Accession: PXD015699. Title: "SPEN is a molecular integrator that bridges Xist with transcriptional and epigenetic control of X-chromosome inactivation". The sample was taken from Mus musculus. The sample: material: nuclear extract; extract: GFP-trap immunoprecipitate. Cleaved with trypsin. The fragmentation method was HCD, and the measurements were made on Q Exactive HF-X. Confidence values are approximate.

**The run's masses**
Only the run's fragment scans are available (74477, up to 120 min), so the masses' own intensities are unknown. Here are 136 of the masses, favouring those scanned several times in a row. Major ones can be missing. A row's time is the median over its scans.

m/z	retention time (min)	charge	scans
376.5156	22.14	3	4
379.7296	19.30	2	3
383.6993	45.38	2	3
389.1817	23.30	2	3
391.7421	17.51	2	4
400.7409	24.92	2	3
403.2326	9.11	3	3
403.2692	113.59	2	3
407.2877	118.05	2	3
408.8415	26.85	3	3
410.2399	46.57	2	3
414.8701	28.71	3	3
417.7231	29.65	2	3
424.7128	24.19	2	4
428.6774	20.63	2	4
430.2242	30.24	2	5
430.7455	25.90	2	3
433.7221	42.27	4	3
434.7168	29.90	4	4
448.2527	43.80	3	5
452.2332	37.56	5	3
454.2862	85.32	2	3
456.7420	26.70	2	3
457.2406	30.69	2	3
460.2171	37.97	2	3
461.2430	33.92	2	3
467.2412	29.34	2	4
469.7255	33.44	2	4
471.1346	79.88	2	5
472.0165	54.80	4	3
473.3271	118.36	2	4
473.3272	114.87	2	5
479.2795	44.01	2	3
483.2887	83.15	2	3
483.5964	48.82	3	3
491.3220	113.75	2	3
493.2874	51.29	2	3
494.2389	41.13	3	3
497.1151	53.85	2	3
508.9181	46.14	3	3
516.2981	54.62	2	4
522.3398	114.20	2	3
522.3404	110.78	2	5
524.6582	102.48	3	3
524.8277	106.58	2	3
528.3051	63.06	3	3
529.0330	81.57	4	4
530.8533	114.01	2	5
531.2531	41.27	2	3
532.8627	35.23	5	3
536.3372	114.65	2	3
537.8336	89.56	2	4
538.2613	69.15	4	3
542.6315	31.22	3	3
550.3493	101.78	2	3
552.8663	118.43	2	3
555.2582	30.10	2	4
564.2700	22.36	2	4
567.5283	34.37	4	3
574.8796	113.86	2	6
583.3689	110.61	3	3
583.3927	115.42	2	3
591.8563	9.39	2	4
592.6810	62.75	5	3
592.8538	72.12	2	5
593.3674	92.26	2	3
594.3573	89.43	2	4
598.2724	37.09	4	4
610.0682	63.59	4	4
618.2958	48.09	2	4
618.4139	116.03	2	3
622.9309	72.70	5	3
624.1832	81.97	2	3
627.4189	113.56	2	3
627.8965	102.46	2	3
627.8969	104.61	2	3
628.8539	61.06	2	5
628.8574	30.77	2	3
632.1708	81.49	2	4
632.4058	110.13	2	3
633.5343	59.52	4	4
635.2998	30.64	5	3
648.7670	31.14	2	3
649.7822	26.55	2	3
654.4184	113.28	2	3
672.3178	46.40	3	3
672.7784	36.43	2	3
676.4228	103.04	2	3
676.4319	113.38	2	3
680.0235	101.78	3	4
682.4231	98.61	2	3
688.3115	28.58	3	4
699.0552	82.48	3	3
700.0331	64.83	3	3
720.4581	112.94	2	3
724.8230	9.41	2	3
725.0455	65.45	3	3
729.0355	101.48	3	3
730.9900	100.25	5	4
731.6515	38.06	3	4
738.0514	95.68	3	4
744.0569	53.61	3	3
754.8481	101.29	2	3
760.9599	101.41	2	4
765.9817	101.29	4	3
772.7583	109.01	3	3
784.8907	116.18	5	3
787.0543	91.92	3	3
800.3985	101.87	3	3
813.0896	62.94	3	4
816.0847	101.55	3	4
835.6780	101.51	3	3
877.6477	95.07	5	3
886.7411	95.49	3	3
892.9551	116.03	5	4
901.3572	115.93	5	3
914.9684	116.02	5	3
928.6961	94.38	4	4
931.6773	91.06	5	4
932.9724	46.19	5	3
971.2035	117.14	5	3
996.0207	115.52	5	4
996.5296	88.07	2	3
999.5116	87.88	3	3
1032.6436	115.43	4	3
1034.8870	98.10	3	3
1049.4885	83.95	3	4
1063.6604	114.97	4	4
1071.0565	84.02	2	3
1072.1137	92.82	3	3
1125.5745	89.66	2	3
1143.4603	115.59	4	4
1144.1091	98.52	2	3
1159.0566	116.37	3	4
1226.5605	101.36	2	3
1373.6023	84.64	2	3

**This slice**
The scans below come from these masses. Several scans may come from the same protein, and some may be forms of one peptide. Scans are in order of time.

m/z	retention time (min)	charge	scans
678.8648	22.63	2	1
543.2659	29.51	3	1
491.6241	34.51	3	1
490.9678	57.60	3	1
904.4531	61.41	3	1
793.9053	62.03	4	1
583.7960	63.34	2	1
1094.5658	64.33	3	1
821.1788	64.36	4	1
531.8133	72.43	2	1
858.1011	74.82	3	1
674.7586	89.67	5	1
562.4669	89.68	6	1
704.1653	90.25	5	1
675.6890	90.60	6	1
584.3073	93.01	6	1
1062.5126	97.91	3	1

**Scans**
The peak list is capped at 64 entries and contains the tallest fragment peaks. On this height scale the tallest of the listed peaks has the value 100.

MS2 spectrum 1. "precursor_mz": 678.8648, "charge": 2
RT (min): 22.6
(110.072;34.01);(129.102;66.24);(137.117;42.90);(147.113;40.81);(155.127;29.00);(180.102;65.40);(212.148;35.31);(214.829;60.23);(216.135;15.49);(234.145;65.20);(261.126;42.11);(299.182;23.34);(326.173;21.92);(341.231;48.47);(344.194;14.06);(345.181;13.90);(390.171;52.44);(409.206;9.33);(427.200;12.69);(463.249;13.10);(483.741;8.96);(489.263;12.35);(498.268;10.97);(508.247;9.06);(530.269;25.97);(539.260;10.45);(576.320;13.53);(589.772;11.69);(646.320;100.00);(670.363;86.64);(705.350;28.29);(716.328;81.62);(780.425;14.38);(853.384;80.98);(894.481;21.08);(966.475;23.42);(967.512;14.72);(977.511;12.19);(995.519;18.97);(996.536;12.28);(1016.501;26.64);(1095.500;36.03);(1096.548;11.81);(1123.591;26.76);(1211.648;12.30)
Call: ALRPVDQNTQSK (99%)
From: Histone-lysine N-methyltransferase, H3 lysine-36 specific (Nsd1, O88491)
Peak identities:
m/z 129.102: y1-H2O
m/z 147.113: y1
m/z 216.135: y2-H2O
m/z 234.145: y2
m/z 341.231: b3
m/z 344.194: y3-H2O
m/z 345.181: y3-NH3
m/z 463.249: y4
m/z 489.263: b9-H2O++
m/z 498.268: b9++
m/z 670.363: precursor-NH3++
m/z 705.350: y6
m/z 780.425: b7
m/z 894.481: b8
m/z 977.511: b9-H2O
m/z 995.519: b9
m/z 1016.501: y9
m/z 1123.591: b10

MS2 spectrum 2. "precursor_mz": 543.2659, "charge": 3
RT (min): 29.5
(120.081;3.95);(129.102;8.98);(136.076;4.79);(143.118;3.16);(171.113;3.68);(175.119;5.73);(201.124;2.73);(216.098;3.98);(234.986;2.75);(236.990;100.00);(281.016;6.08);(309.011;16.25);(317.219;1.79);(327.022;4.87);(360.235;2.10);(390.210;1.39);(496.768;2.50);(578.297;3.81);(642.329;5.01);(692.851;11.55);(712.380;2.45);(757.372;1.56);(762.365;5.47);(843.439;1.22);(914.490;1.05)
Call: NETQYSRYPVTNR (99%)
From: Histone-lysine N-methyltransferase, H3 lysine-36 specific (Nsd1, O88491)
Peak identities:
m/z 136.076: imm Y
m/z 175.119: y1
m/z 216.098: a2
m/z 390.210: y3
m/z 496.768: y8++
m/z 578.297: y9++
m/z 642.329: y10++
m/z 692.851: y11++
m/z 757.372: y12++

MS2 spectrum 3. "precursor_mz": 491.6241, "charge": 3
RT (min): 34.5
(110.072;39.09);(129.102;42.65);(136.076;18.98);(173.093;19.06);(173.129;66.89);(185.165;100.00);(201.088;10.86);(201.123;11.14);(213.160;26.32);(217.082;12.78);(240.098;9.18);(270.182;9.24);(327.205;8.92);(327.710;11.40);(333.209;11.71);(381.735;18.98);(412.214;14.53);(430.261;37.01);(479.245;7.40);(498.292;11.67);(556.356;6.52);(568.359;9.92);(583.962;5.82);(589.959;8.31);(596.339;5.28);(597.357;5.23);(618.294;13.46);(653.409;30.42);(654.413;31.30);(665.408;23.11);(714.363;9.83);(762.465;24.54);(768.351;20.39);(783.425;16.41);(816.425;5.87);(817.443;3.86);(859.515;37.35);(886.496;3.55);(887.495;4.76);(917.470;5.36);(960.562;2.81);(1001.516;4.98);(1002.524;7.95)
Call: LVGATATPPPPPKAR (99%)
From: UAP56-interacting factor (Fyttd1, Q91Z49)
Peak identities:
m/z 173.093: internal-AT
m/z 185.165: a2
m/z 213.160: b2
m/z 270.182: b3
m/z 333.209: y6++
m/z 381.735: y7++
m/z 430.261: y8++
m/z 568.359: y5
m/z 596.339: b7-H2O
m/z 665.408: y6
m/z 762.465: y7
m/z 859.515: y8
m/z 887.495: b10-H2O
m/z 960.562: y9

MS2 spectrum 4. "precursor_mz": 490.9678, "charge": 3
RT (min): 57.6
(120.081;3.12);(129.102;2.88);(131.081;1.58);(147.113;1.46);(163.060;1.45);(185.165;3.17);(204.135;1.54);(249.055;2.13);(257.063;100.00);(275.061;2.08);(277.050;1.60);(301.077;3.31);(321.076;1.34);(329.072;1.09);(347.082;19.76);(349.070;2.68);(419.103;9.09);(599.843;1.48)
Call: VLSAVVQSLVAKEK (60%)
From: Histone-lysine N-methyltransferase, H3 lysine-36 specific (Nsd1, O88491), if the peptide is right
Peak identities:
m/z 129.102: y1-H2O
m/z 147.113: y1
m/z 185.165: a2

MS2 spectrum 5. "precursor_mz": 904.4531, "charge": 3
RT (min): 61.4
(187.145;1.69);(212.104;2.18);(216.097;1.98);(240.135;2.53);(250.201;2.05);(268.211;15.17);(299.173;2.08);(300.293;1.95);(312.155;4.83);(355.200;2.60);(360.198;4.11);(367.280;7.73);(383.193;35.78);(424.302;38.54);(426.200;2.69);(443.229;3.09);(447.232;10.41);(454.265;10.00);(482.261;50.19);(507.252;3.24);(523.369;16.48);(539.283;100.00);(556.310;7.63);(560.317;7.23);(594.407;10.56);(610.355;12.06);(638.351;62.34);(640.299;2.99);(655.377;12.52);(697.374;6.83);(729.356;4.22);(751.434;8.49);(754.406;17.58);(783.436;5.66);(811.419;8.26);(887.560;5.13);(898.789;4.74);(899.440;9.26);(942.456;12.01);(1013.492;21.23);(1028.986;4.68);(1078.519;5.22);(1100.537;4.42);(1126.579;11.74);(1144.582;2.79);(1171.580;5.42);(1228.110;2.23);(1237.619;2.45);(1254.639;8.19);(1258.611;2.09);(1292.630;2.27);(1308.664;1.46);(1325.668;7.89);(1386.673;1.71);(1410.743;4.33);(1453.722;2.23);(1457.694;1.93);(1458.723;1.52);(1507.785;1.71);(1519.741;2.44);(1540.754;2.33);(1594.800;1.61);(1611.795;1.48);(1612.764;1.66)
Call: KENALVQMADASQAQLAMNHLSGQR (99%)
From: Polypyrimidine tract-binding protein 3 (Ptbp3, Q8BHD7)
Peak identities:
m/z 216.097: internal-SQ
m/z 240.135: b2-H2O
m/z 299.173: internal-NAL
m/z 360.198: y3
m/z 426.200: b4-NH3
m/z 443.229: b4
m/z 447.232: y4
m/z 507.252: y9++
m/z 539.283: b5-NH3
m/z 556.310: b5
m/z 560.317: y5
m/z 638.351: b6-NH3
m/z 655.377: b6
m/z 697.374: y6
m/z 729.356: b14++
m/z 783.436: b7
m/z 811.419: y7
m/z 899.440: y17++
m/z 942.456: y8
m/z 1013.492: y9
m/z 1028.986: y19++
m/z 1078.519: y20++
m/z 1100.537: b10
m/z 1126.579: y10
m/z 1171.580: b11
m/z 1237.619: y11-NH3
m/z 1254.639: y11
m/z 1258.611: b12
m/z 1308.664: y12-NH3
m/z 1325.668: y12
m/z 1386.673: b13
m/z 1453.722: y13
m/z 1457.694: b14
m/z 1540.754: y14
m/z 1611.795: y15

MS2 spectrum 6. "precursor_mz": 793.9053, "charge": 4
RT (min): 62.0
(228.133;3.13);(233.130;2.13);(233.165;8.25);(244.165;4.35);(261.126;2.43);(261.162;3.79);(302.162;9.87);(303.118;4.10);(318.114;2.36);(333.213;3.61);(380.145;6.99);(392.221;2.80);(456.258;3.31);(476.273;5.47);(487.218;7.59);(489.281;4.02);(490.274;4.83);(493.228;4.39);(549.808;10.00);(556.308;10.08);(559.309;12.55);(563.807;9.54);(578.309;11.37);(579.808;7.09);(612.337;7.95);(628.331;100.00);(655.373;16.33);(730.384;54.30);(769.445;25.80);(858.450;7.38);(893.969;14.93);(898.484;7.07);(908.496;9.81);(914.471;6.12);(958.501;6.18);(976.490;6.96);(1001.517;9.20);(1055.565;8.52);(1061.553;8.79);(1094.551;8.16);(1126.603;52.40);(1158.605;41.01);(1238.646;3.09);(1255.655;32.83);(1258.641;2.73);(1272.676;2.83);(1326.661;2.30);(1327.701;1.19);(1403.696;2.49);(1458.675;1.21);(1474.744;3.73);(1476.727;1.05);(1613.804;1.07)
Compared with scan 5, the neutral mass is about 461.25 Da heavier. Recurring here: scan 5's b5 and b6. Moved by the same mass: that scan's y4 to 908.496 (y8 here), y7 to 1272.676 (y11 here), y8 to 1403.696 (y12 here), y9 to 1474.744 (y13 here).
Call: KENALVQMADASQAQLAMNHLSGQRLYGK (90%)
From: Polypyrimidine tract-binding protein 3 (Ptbp3, Q8BHD7)
Peak identities:
m/z 392.221: b7++
m/z 490.274: internal-RLYG
m/z 556.308: b5
m/z 628.331: y11-NH3++
m/z 655.373: b6
m/z 858.450: y15++
m/z 893.969: y16++
m/z 908.496: y8
m/z 914.471: b8
m/z 1001.517: y18++
m/z 1094.551: y20++
m/z 1255.655: y11-NH3
m/z 1272.676: y11
m/z 1403.696: y12
m/z 1474.744: y13
m/z 1476.727: b27-NH3++
Further peaks fit a co-eluting peptide: FLEHKGPVFAPPYEPLPESVK, 3+, precursor 794.42. Ions: y3 333.213, y5 559.309, y7 769.445, y8 898.484, b9 1055.565, y9 1061.553, b10 1126.603, y10 1158.605

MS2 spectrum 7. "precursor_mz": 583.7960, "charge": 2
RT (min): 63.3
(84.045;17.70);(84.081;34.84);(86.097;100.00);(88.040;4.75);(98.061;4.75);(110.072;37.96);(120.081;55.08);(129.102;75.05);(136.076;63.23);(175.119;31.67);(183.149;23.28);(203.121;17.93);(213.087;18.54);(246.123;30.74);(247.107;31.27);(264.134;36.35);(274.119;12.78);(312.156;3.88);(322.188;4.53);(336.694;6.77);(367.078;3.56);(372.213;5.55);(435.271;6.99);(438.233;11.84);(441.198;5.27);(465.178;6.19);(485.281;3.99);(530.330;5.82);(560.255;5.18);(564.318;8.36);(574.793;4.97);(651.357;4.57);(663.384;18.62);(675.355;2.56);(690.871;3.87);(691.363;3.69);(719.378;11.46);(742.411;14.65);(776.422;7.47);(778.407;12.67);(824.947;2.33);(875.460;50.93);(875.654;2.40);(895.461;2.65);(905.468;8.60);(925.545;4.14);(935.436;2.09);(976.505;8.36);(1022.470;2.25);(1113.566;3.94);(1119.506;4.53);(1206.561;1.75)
Call: QYPDVEIFR (99%)
From: Histone-lysine N-methyltransferase, H3 lysine-36 specific (Nsd1, O88491)
Peak identities:
m/z 84.045: imm E-H2O
m/z 86.097: imm L/I
m/z 88.040: imm D
m/z 120.081: imm F
m/z 136.076: imm Y
m/z 175.119: y1
m/z 213.087: internal-PD
m/z 264.134: a2
m/z 274.119: b2-H2O
m/z 312.156: internal-PDV
m/z 322.188: y2
m/z 435.271: y3
m/z 438.233: y7++
m/z 441.198: internal-PDVE
m/z 564.318: y4
m/z 574.793: precursor-H2O++
m/z 663.384: y5
m/z 778.407: y6
m/z 875.460: y7

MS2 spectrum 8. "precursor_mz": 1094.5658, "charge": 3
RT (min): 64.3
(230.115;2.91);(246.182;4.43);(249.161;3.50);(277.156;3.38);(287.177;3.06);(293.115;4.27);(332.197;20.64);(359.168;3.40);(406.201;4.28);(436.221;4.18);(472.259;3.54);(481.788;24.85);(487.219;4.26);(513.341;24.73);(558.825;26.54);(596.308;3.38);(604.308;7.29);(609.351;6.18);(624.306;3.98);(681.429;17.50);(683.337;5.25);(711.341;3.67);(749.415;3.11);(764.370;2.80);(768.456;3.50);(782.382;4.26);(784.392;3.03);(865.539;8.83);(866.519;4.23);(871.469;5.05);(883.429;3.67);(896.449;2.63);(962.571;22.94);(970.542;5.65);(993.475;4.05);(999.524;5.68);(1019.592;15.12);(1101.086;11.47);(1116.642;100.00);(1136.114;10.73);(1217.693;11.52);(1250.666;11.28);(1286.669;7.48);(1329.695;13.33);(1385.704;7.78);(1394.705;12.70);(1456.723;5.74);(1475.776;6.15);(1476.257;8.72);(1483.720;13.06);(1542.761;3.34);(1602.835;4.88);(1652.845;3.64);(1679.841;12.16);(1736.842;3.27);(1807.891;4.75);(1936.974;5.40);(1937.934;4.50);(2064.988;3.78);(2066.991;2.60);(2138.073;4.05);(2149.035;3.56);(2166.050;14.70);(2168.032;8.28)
Call: AFLYESATQASGRTPVGAEQTPGPPSPAPGLVK (99%)
From: Histone-lysine N-methyltransferase, H3 lysine-36 specific (Nsd1, O88491)
Peak identities:
m/z 230.115: internal-TQ
m/z 246.182: y2
m/z 249.161: internal-LY-CO
m/z 277.156: internal-LY
m/z 293.115: internal-YE
m/z 332.197: b3
m/z 406.201: internal-LYE
m/z 436.221: internal-PGPPS
m/z 481.788: y10++
m/z 513.341: y5
m/z 558.825: y12++
m/z 596.308: a5
m/z 609.351: y13++
m/z 624.306: b5
m/z 681.429: y7
m/z 683.337: b13-NH3++
m/z 711.341: b6
m/z 764.370: b7-H2O
m/z 768.456: y8
m/z 782.382: b7
m/z 883.429: b8
m/z 962.571: y10
m/z 993.475: b9-H2O
m/z 1019.592: y11
m/z 1116.642: y12
m/z 1136.114: y24++
m/z 1217.693: y13
m/z 1250.666: y26++
m/z 1329.695: y28++
m/z 1385.704: y29-NH3++
m/z 1475.776: y30++
m/z 1483.720: b14
m/z 1602.835: y17
m/z 1679.841: b16
m/z 1736.842: b17
m/z 1807.891: b18
m/z 1936.974: b19
m/z 2064.988: b20
m/z 2149.035: b21-NH3
m/z 2166.050: b21

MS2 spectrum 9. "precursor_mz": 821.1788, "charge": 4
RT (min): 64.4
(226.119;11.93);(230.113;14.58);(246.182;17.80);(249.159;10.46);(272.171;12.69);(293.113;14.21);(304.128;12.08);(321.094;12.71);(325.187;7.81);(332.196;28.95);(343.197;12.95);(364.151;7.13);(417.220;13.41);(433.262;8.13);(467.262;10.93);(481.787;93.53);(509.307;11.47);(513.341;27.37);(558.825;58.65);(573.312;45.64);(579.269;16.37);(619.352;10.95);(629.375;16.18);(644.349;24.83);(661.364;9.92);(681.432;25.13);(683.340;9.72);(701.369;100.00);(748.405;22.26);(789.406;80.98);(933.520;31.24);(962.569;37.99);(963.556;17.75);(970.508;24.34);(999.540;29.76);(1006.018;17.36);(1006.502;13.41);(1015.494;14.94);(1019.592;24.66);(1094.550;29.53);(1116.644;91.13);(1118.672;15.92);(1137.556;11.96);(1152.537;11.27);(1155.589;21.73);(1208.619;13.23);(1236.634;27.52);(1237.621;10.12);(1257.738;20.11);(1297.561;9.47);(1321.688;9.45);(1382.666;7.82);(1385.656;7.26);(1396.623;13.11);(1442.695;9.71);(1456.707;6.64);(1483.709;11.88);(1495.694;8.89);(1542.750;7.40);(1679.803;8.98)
The same neutral mass as scan 8, at another charge and at about the same time. Shared peaks include scan 8's y2, y5, y7, y10, y10++, y11, y12 and y12++.
Call: AFLYESATQASGRTPVGAEQTPGPPSPAPGLVK (90%)
From: Histone-lysine N-methyltransferase, H3 lysine-36 specific (Nsd1, O88491)
Peak identities:
m/z 226.119: internal-APG
m/z 246.182: y2
m/z 325.187: internal-PVGA
m/z 332.196: b3
m/z 433.262: y9++
m/z 481.787: y10++
m/z 513.341: y5
m/z 558.825: y12++
m/z 681.432: y7
m/z 962.569: y10
m/z 1019.592: y11
m/z 1116.644: y12
m/z 1382.666: b13
m/z 1483.709: b14

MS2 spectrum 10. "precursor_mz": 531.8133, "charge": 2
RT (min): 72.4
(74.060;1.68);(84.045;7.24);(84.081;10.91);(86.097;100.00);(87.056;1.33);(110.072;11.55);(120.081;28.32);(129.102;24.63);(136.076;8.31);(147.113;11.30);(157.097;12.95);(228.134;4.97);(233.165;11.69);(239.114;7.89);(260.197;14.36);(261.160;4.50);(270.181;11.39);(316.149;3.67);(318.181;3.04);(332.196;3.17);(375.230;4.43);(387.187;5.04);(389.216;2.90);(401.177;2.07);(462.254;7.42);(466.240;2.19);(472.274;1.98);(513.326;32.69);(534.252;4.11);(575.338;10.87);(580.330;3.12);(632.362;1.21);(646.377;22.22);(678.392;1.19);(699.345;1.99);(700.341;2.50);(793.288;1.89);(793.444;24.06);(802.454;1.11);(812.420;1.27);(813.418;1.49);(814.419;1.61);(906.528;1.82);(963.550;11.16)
Call: VGLFALSDIK (99%)
From: Histone-lysine N-methyltransferase, H3 lysine-36 specific (Nsd1, O88491)
Peak identities:
m/z 84.081: imm K-NH3
m/z 86.097: imm L/I
m/z 120.081: imm F
m/z 129.102: a2
m/z 147.113: y1
m/z 157.097: b2
m/z 233.165: internal-LF-CO
m/z 260.197: y2
m/z 261.160: internal-LF
m/z 270.181: b3
m/z 316.149: internal-LSD
m/z 318.181: internal-GLF
m/z 332.196: internal-LFA
m/z 387.187: internal-ALSD
m/z 389.216: internal-GLFA
m/z 462.254: y4
m/z 575.338: y5
m/z 646.377: y6
m/z 793.444: y7
m/z 906.528: y8
m/z 963.550: y9

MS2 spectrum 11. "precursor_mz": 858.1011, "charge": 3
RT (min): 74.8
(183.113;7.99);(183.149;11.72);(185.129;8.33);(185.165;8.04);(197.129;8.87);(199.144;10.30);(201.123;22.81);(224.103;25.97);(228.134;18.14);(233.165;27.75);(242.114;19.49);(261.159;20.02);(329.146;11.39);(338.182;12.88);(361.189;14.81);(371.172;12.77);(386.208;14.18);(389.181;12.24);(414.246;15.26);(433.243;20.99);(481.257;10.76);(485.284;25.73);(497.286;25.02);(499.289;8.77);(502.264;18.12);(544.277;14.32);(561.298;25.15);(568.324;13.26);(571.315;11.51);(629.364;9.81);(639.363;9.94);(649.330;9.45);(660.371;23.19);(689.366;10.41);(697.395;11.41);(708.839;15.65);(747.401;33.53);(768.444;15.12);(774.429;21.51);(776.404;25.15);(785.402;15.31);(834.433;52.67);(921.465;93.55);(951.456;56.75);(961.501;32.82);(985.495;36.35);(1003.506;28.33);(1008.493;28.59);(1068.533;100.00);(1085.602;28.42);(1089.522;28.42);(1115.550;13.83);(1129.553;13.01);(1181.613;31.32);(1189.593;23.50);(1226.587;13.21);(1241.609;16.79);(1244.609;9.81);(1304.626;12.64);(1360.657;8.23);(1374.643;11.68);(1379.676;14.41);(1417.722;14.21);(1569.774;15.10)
Call: IANSLTGSSTAPGSFLFSSSVQNTAK (99%)
From: Histone-lysine N-methyltransferase, H3 lysine-36 specific (Nsd1, O88491)
Peak identities:
m/z 185.129: b2
m/z 201.123: y2-NH3
m/z 224.103: internal-PGS-H2O
m/z 228.134: internal-VQ
m/z 233.165: internal-FL-CO
m/z 242.114: internal-PGS
m/z 261.159: internal-FL
m/z 386.208: b4
m/z 389.181: internal-PGSF
m/z 433.243: y4
m/z 499.289: b5
m/z 502.264: internal-PGSFL
m/z 544.277: y5-NH3
m/z 561.298: y5
m/z 660.371: y6
m/z 747.401: y7
m/z 776.404: y15-H2O++
m/z 785.402: y15++
m/z 834.433: y8
m/z 921.465: y9
m/z 985.495: b11-H2O
m/z 1003.506: b11
m/z 1068.533: y10
m/z 1181.613: y11
m/z 1244.609: b14
m/z 1374.643: b15-NH3

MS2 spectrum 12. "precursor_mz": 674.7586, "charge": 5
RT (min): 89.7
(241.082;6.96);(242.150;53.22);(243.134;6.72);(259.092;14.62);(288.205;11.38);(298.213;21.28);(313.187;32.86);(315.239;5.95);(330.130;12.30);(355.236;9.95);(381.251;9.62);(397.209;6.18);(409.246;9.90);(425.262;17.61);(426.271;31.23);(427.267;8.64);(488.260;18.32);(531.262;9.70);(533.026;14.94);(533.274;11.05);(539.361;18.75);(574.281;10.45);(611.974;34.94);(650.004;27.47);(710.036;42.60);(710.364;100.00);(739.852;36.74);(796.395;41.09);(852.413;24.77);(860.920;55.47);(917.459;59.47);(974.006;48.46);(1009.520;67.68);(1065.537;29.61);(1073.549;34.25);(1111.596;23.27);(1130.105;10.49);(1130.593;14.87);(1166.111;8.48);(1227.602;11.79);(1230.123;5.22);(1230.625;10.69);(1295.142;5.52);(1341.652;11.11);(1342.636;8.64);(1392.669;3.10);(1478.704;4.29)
Call: ALIQLGSVEEAIQALIELHNHDLGENHHLR (99%)
From: Polypyrimidine tract-binding protein 3 (Ptbp3, Q8BHD7)
Peak identities:
m/z 241.082: internal-EE-H2O
m/z 242.150: internal-IQ
m/z 243.134: internal-IE
m/z 259.092: internal-EE
m/z 288.205: y2
m/z 298.213: b3
m/z 313.187: internal-AIQ
m/z 330.130: internal-EEA
m/z 355.236: internal-LIQ
m/z 409.246: b4-NH3
m/z 425.262: y3
m/z 426.271: b4
m/z 488.260: y8++
m/z 531.262: y13+++
m/z 539.361: b5
m/z 574.281: y14+++
m/z 611.974: y15+++
m/z 739.852: y12++
m/z 796.395: y13++
m/z 852.413: y14-NH3++
m/z 860.920: y14++
m/z 917.459: y15++
m/z 974.006: y16++
m/z 1009.520: y17++
m/z 1073.549: y18++
m/z 1111.596: b11
m/z 1130.105: y19++
m/z 1227.602: y10
m/z 1230.123: y21++
m/z 1230.625: y21++ isotope
m/z 1341.652: y11
m/z 1478.704: y12

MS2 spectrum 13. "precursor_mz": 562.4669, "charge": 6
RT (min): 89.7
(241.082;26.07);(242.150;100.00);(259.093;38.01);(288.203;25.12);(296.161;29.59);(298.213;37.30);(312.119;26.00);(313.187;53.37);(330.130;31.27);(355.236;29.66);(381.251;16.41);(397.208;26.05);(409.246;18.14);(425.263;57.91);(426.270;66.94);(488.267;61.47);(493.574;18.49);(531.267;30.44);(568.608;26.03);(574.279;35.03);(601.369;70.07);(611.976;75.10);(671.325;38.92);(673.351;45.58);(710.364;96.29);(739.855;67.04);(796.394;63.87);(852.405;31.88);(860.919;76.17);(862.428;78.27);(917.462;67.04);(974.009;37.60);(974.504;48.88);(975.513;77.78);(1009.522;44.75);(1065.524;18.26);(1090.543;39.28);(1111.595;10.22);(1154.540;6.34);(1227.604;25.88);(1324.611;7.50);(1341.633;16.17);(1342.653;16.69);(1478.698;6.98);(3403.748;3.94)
The same neutral mass as scan 12, at another charge and at about the same time. Recurring here: scan 12's y13++, y13+++, y14++, y14+++, y15++, y15+++, y16++ and y17++.
Call: ALIQLGSVEEAIQALIELHNHDLGENHHLR (99%)
From: Polypyrimidine tract-binding protein 3 (Ptbp3, Q8BHD7)
Peak identities:
m/z 241.082: internal-EE-H2O
m/z 242.150: internal-IQ
m/z 259.093: internal-EE
m/z 288.203: y2
m/z 298.213: b3
m/z 312.119: internal-EEA-H2O
m/z 313.187: internal-AIQ
m/z 330.130: internal-EEA
m/z 355.236: internal-LIQ
m/z 409.246: b4-NH3
m/z 425.263: y3
m/z 426.270: b4
m/z 488.267: y8++
m/z 493.574: y12+++
m/z 531.267: y13+++
m/z 574.279: y14+++
m/z 611.976: y15+++
m/z 671.325: y11++
m/z 673.351: y17+++
m/z 739.855: y12++
m/z 796.394: y13++
m/z 852.405: y14-NH3++
m/z 860.919: y14++
m/z 862.428: y7
m/z 917.462: y15++
m/z 974.009: y16++
m/z 974.504: y16++ isotope
m/z 975.513: y8
m/z 1009.522: y17++
m/z 1090.543: y9
m/z 1111.595: b11
m/z 1227.604: y10
m/z 1324.611: y11-NH3
m/z 1341.633: y11
m/z 1478.698: y12

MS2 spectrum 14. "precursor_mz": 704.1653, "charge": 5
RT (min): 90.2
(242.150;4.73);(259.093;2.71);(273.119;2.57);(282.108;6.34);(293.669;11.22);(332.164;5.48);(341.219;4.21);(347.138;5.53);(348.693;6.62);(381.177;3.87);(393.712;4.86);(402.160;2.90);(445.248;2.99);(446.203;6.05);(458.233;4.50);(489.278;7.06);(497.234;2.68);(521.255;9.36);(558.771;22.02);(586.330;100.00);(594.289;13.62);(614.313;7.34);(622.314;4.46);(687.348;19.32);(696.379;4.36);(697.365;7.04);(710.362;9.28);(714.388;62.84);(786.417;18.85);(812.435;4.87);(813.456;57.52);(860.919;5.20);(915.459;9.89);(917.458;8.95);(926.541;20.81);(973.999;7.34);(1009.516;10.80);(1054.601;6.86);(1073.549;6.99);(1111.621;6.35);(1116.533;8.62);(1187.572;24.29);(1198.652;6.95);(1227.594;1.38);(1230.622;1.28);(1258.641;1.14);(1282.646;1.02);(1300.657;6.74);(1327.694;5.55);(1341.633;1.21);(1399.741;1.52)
Against scan 13, this peptide measures about 147.03 Da heavier. Recurring here: that scan's y10, y11, y14++, y15++, y16++ and y17++. Shifted by that mass: scan 13's b3 to 445.248 (b4 here), b11 to 1258.641 (b12 here).
Call: M[Oxidation]ALIQLGSVEEAIQALIELHNHDLGENHHLR (90%)
From: Polypyrimidine tract-binding protein 3 (Ptbp3, Q8BHD7)
Peak identities:
m/z 332.164: b3
m/z 445.248: b4
m/z 614.313: y10++
m/z 812.435: b8-H2O
m/z 860.919: y14++
m/z 917.458: y15++
m/z 973.999: y16++
m/z 1009.516: y17++
m/z 1073.549: y18++
m/z 1227.594: y10
m/z 1258.641: b12
m/z 1341.633: y11

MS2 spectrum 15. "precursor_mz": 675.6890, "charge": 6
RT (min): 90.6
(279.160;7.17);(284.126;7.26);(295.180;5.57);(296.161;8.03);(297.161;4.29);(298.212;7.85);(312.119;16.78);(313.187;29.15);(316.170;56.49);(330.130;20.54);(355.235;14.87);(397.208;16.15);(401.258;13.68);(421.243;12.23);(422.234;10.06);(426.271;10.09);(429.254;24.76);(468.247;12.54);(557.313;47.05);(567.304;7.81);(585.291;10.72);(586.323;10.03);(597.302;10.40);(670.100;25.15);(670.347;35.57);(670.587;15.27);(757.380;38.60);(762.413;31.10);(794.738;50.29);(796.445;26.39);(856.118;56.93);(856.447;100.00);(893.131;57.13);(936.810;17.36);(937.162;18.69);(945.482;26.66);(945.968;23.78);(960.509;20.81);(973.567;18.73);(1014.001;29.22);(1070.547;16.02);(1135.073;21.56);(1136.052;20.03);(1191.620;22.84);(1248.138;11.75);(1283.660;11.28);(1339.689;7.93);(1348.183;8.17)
Call: MALIQLGSVEEAIQALIELHNHDLGENHHLRVSFSK (90%)
From: Polypyrimidine tract-binding protein 3 (Ptbp3, Q8BHD7)
Peak identities:
m/z 298.212: internal-ALI
m/z 312.119: internal-EEA-H2O
m/z 313.187: internal-AIQ
m/z 316.170: b3
m/z 330.130: internal-EEA
m/z 355.235: internal-LIQ
m/z 401.258: a4
m/z 426.271: internal-ALIQ
m/z 429.254: b4
m/z 468.247: y4
m/z 557.313: b5
m/z 567.304: y5
m/z 762.413: y13++
m/z 794.738: y20+++
m/z 796.445: b8-H2O
m/z 856.118: y22+++
m/z 856.447: y22+++ isotope
m/z 945.482: y16++
m/z 973.567: y8
m/z 1014.001: y17++
m/z 1070.547: y18++
m/z 1135.073: y19++
m/z 1191.620: y20++
m/z 1248.138: y21++
m/z 1283.660: y22++
m/z 1339.689: b25-H2O++

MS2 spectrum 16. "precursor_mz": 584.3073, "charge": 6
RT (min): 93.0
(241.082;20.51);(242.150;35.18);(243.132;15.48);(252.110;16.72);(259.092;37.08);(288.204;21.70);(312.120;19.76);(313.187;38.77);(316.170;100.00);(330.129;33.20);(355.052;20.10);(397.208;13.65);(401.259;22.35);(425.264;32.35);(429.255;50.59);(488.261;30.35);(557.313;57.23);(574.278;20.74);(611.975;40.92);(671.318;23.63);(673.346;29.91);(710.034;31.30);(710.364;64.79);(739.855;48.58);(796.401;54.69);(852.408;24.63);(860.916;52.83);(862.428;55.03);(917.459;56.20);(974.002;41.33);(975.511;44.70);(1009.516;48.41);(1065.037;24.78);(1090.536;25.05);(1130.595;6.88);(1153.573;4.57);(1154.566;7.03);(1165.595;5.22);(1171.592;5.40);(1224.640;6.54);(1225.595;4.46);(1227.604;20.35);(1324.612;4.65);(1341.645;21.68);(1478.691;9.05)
Compared with scan 14, the neutral mass is about 15.99 Da lighter. The peaks in common include scan 14's y10, y11, y14++, y15++, y16++ and y17++. Moved by the same mass: that scan's b3 to 316.170, b4 to 429.255.
Call: MALIQLGSVEEAIQALIELHNHDLGENHHLR (99%)
From: Polypyrimidine tract-binding protein 3 (Ptbp3, Q8BHD7)
Peak identities:
m/z 241.082: internal-EE-H2O
m/z 242.150: internal-IQ
m/z 243.132: internal-IE
m/z 252.110: internal-HN
m/z 259.092: internal-EE
m/z 288.204: y2
m/z 312.120: internal-EEA-H2O
m/z 313.187: internal-AIQ
m/z 316.170: b3
m/z 330.129: internal-EEA
m/z 401.259: a4
m/z 425.264: y3
m/z 429.255: b4
m/z 488.261: y8++
m/z 557.313: b5
m/z 574.278: y14+++
m/z 611.975: y15+++
m/z 671.318: y11++
m/z 673.346: y17+++
m/z 739.855: y12++
m/z 796.401: y13++
m/z 852.408: y14-NH3++
m/z 860.916: y14++
m/z 862.428: y7
m/z 917.459: y15++
m/z 974.002: y16++
m/z 975.511: y8
m/z 1009.516: y17++
m/z 1065.037: y18-NH3++
m/z 1090.536: y9
m/z 1153.573: b11-H2O
m/z 1154.566: b11-NH3
m/z 1165.595: y20++
m/z 1171.592: b11
m/z 1224.640: b12-H2O
m/z 1225.595: b12-NH3
m/z 1227.604: y10
m/z 1324.612: y11-NH3
m/z 1341.645: y11
m/z 1478.691: y12

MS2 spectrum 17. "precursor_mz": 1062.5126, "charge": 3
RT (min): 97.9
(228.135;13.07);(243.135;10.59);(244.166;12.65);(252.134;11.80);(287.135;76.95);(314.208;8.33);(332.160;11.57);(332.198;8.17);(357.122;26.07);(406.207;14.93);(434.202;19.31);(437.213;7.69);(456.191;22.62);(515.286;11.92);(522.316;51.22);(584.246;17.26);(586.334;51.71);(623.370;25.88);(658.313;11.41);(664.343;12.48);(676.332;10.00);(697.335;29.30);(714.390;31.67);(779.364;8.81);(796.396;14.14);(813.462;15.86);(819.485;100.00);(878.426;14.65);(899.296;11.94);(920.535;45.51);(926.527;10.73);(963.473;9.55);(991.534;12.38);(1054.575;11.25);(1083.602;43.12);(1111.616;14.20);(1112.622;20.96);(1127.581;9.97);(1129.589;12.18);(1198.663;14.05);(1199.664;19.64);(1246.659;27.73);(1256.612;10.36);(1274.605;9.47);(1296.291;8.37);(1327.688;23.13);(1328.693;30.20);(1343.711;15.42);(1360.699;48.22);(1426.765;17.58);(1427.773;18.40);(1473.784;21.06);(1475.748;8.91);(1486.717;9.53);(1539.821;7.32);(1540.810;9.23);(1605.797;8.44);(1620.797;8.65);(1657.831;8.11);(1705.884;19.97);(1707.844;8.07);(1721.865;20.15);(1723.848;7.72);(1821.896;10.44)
Call: SQAFLEMASEEAAVTM[Oxidation]INYYTPVTPHLR (55%) / SQAFLEM[Oxidation]ASEEAAVTMINYYTPVTPHLR (35%)
From: Polypyrimidine tract-binding protein 3 (Ptbp3, Q8BHD7)
Peak identities, assuming the first:
m/z 228.135: internal-IN
m/z 243.135: internal-LE
m/z 287.135: b3
m/z 332.198: internal-AFL
m/z 406.207: a4
m/z 434.202: b4
m/z 522.316: y4
m/z 623.370: y5
m/z 658.313: b6-H2O
m/z 676.332: b6
m/z 819.485: y7
m/z 920.535: y8
m/z 1083.602: y9
m/z 1246.659: y10
m/z 1360.699: y11
m/z 1473.784: y12
m/z 1721.865: y14

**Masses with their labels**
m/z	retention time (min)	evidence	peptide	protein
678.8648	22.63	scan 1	ALRPVDQNTQSK	Nsd1
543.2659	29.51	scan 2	NETQYSRYPVTNR	Nsd1
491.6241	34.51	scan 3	LVGATATPPPPPKAR	Fyttd1
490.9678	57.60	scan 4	VLSAVVQSLVAKEK (uncertain)	Nsd1, if the peptide is right
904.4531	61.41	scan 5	KENALVQMADASQAQLAMNHLSGQR	Ptbp3
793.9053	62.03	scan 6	KENALVQMADASQAQLAMNHLSGQRLYGK	Ptbp3
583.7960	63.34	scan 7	QYPDVEIFR	Nsd1
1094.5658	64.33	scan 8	AFLYESATQASGRTPVGAEQTPGPPSPAPGLVK	Nsd1
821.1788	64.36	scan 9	AFLYESATQASGRTPVGAEQTPGPPSPAPGLVK	Nsd1
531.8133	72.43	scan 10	VGLFALSDIK	Nsd1
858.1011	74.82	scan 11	IANSLTGSSTAPGSFLFSSSVQNTAK	Nsd1
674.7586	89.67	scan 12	ALIQLGSVEEAIQALIELHNHDLGENHHLR	Ptbp3
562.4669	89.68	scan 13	ALIQLGSVEEAIQALIELHNHDLGENHHLR	Ptbp3
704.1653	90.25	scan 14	M[Oxidation]ALIQLGSVEEAIQALIELHNHDLGENHHLR	Ptbp3
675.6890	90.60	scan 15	MALIQLGSVEEAIQALIELHNHDLGENHHLRVSFSK	Ptbp3
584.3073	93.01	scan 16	MALIQLGSVEEAIQALIELHNHDLGENHHLR	Ptbp3
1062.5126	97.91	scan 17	SQAFLEMASEEAAVTM[Oxidation]INYYTPVTPHLR (site uncertain)	Ptbp3

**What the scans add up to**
- Scans 1, 2, 7, 8, 9, 10 and 11: 6 peptides of Histone-lysine N-methyltransferase, H3 lysine-36 specific (Nsd1, O88491). These scans cover residues 451-476, 578-590, 1838-1846, 1938-1947, 2336-2347 and 2444-2476 of its 2588 residues. Scan 4 may belong here too.
- Scans 5, 6, 12, 13, 14, 15, 16 and 17: 6 peptides of Polypyrimidine tract-binding protein 3 (Ptbp3, Q8BHD7). These scans cover residues 66-93, 366-394 and 485-520 of its 523 residues.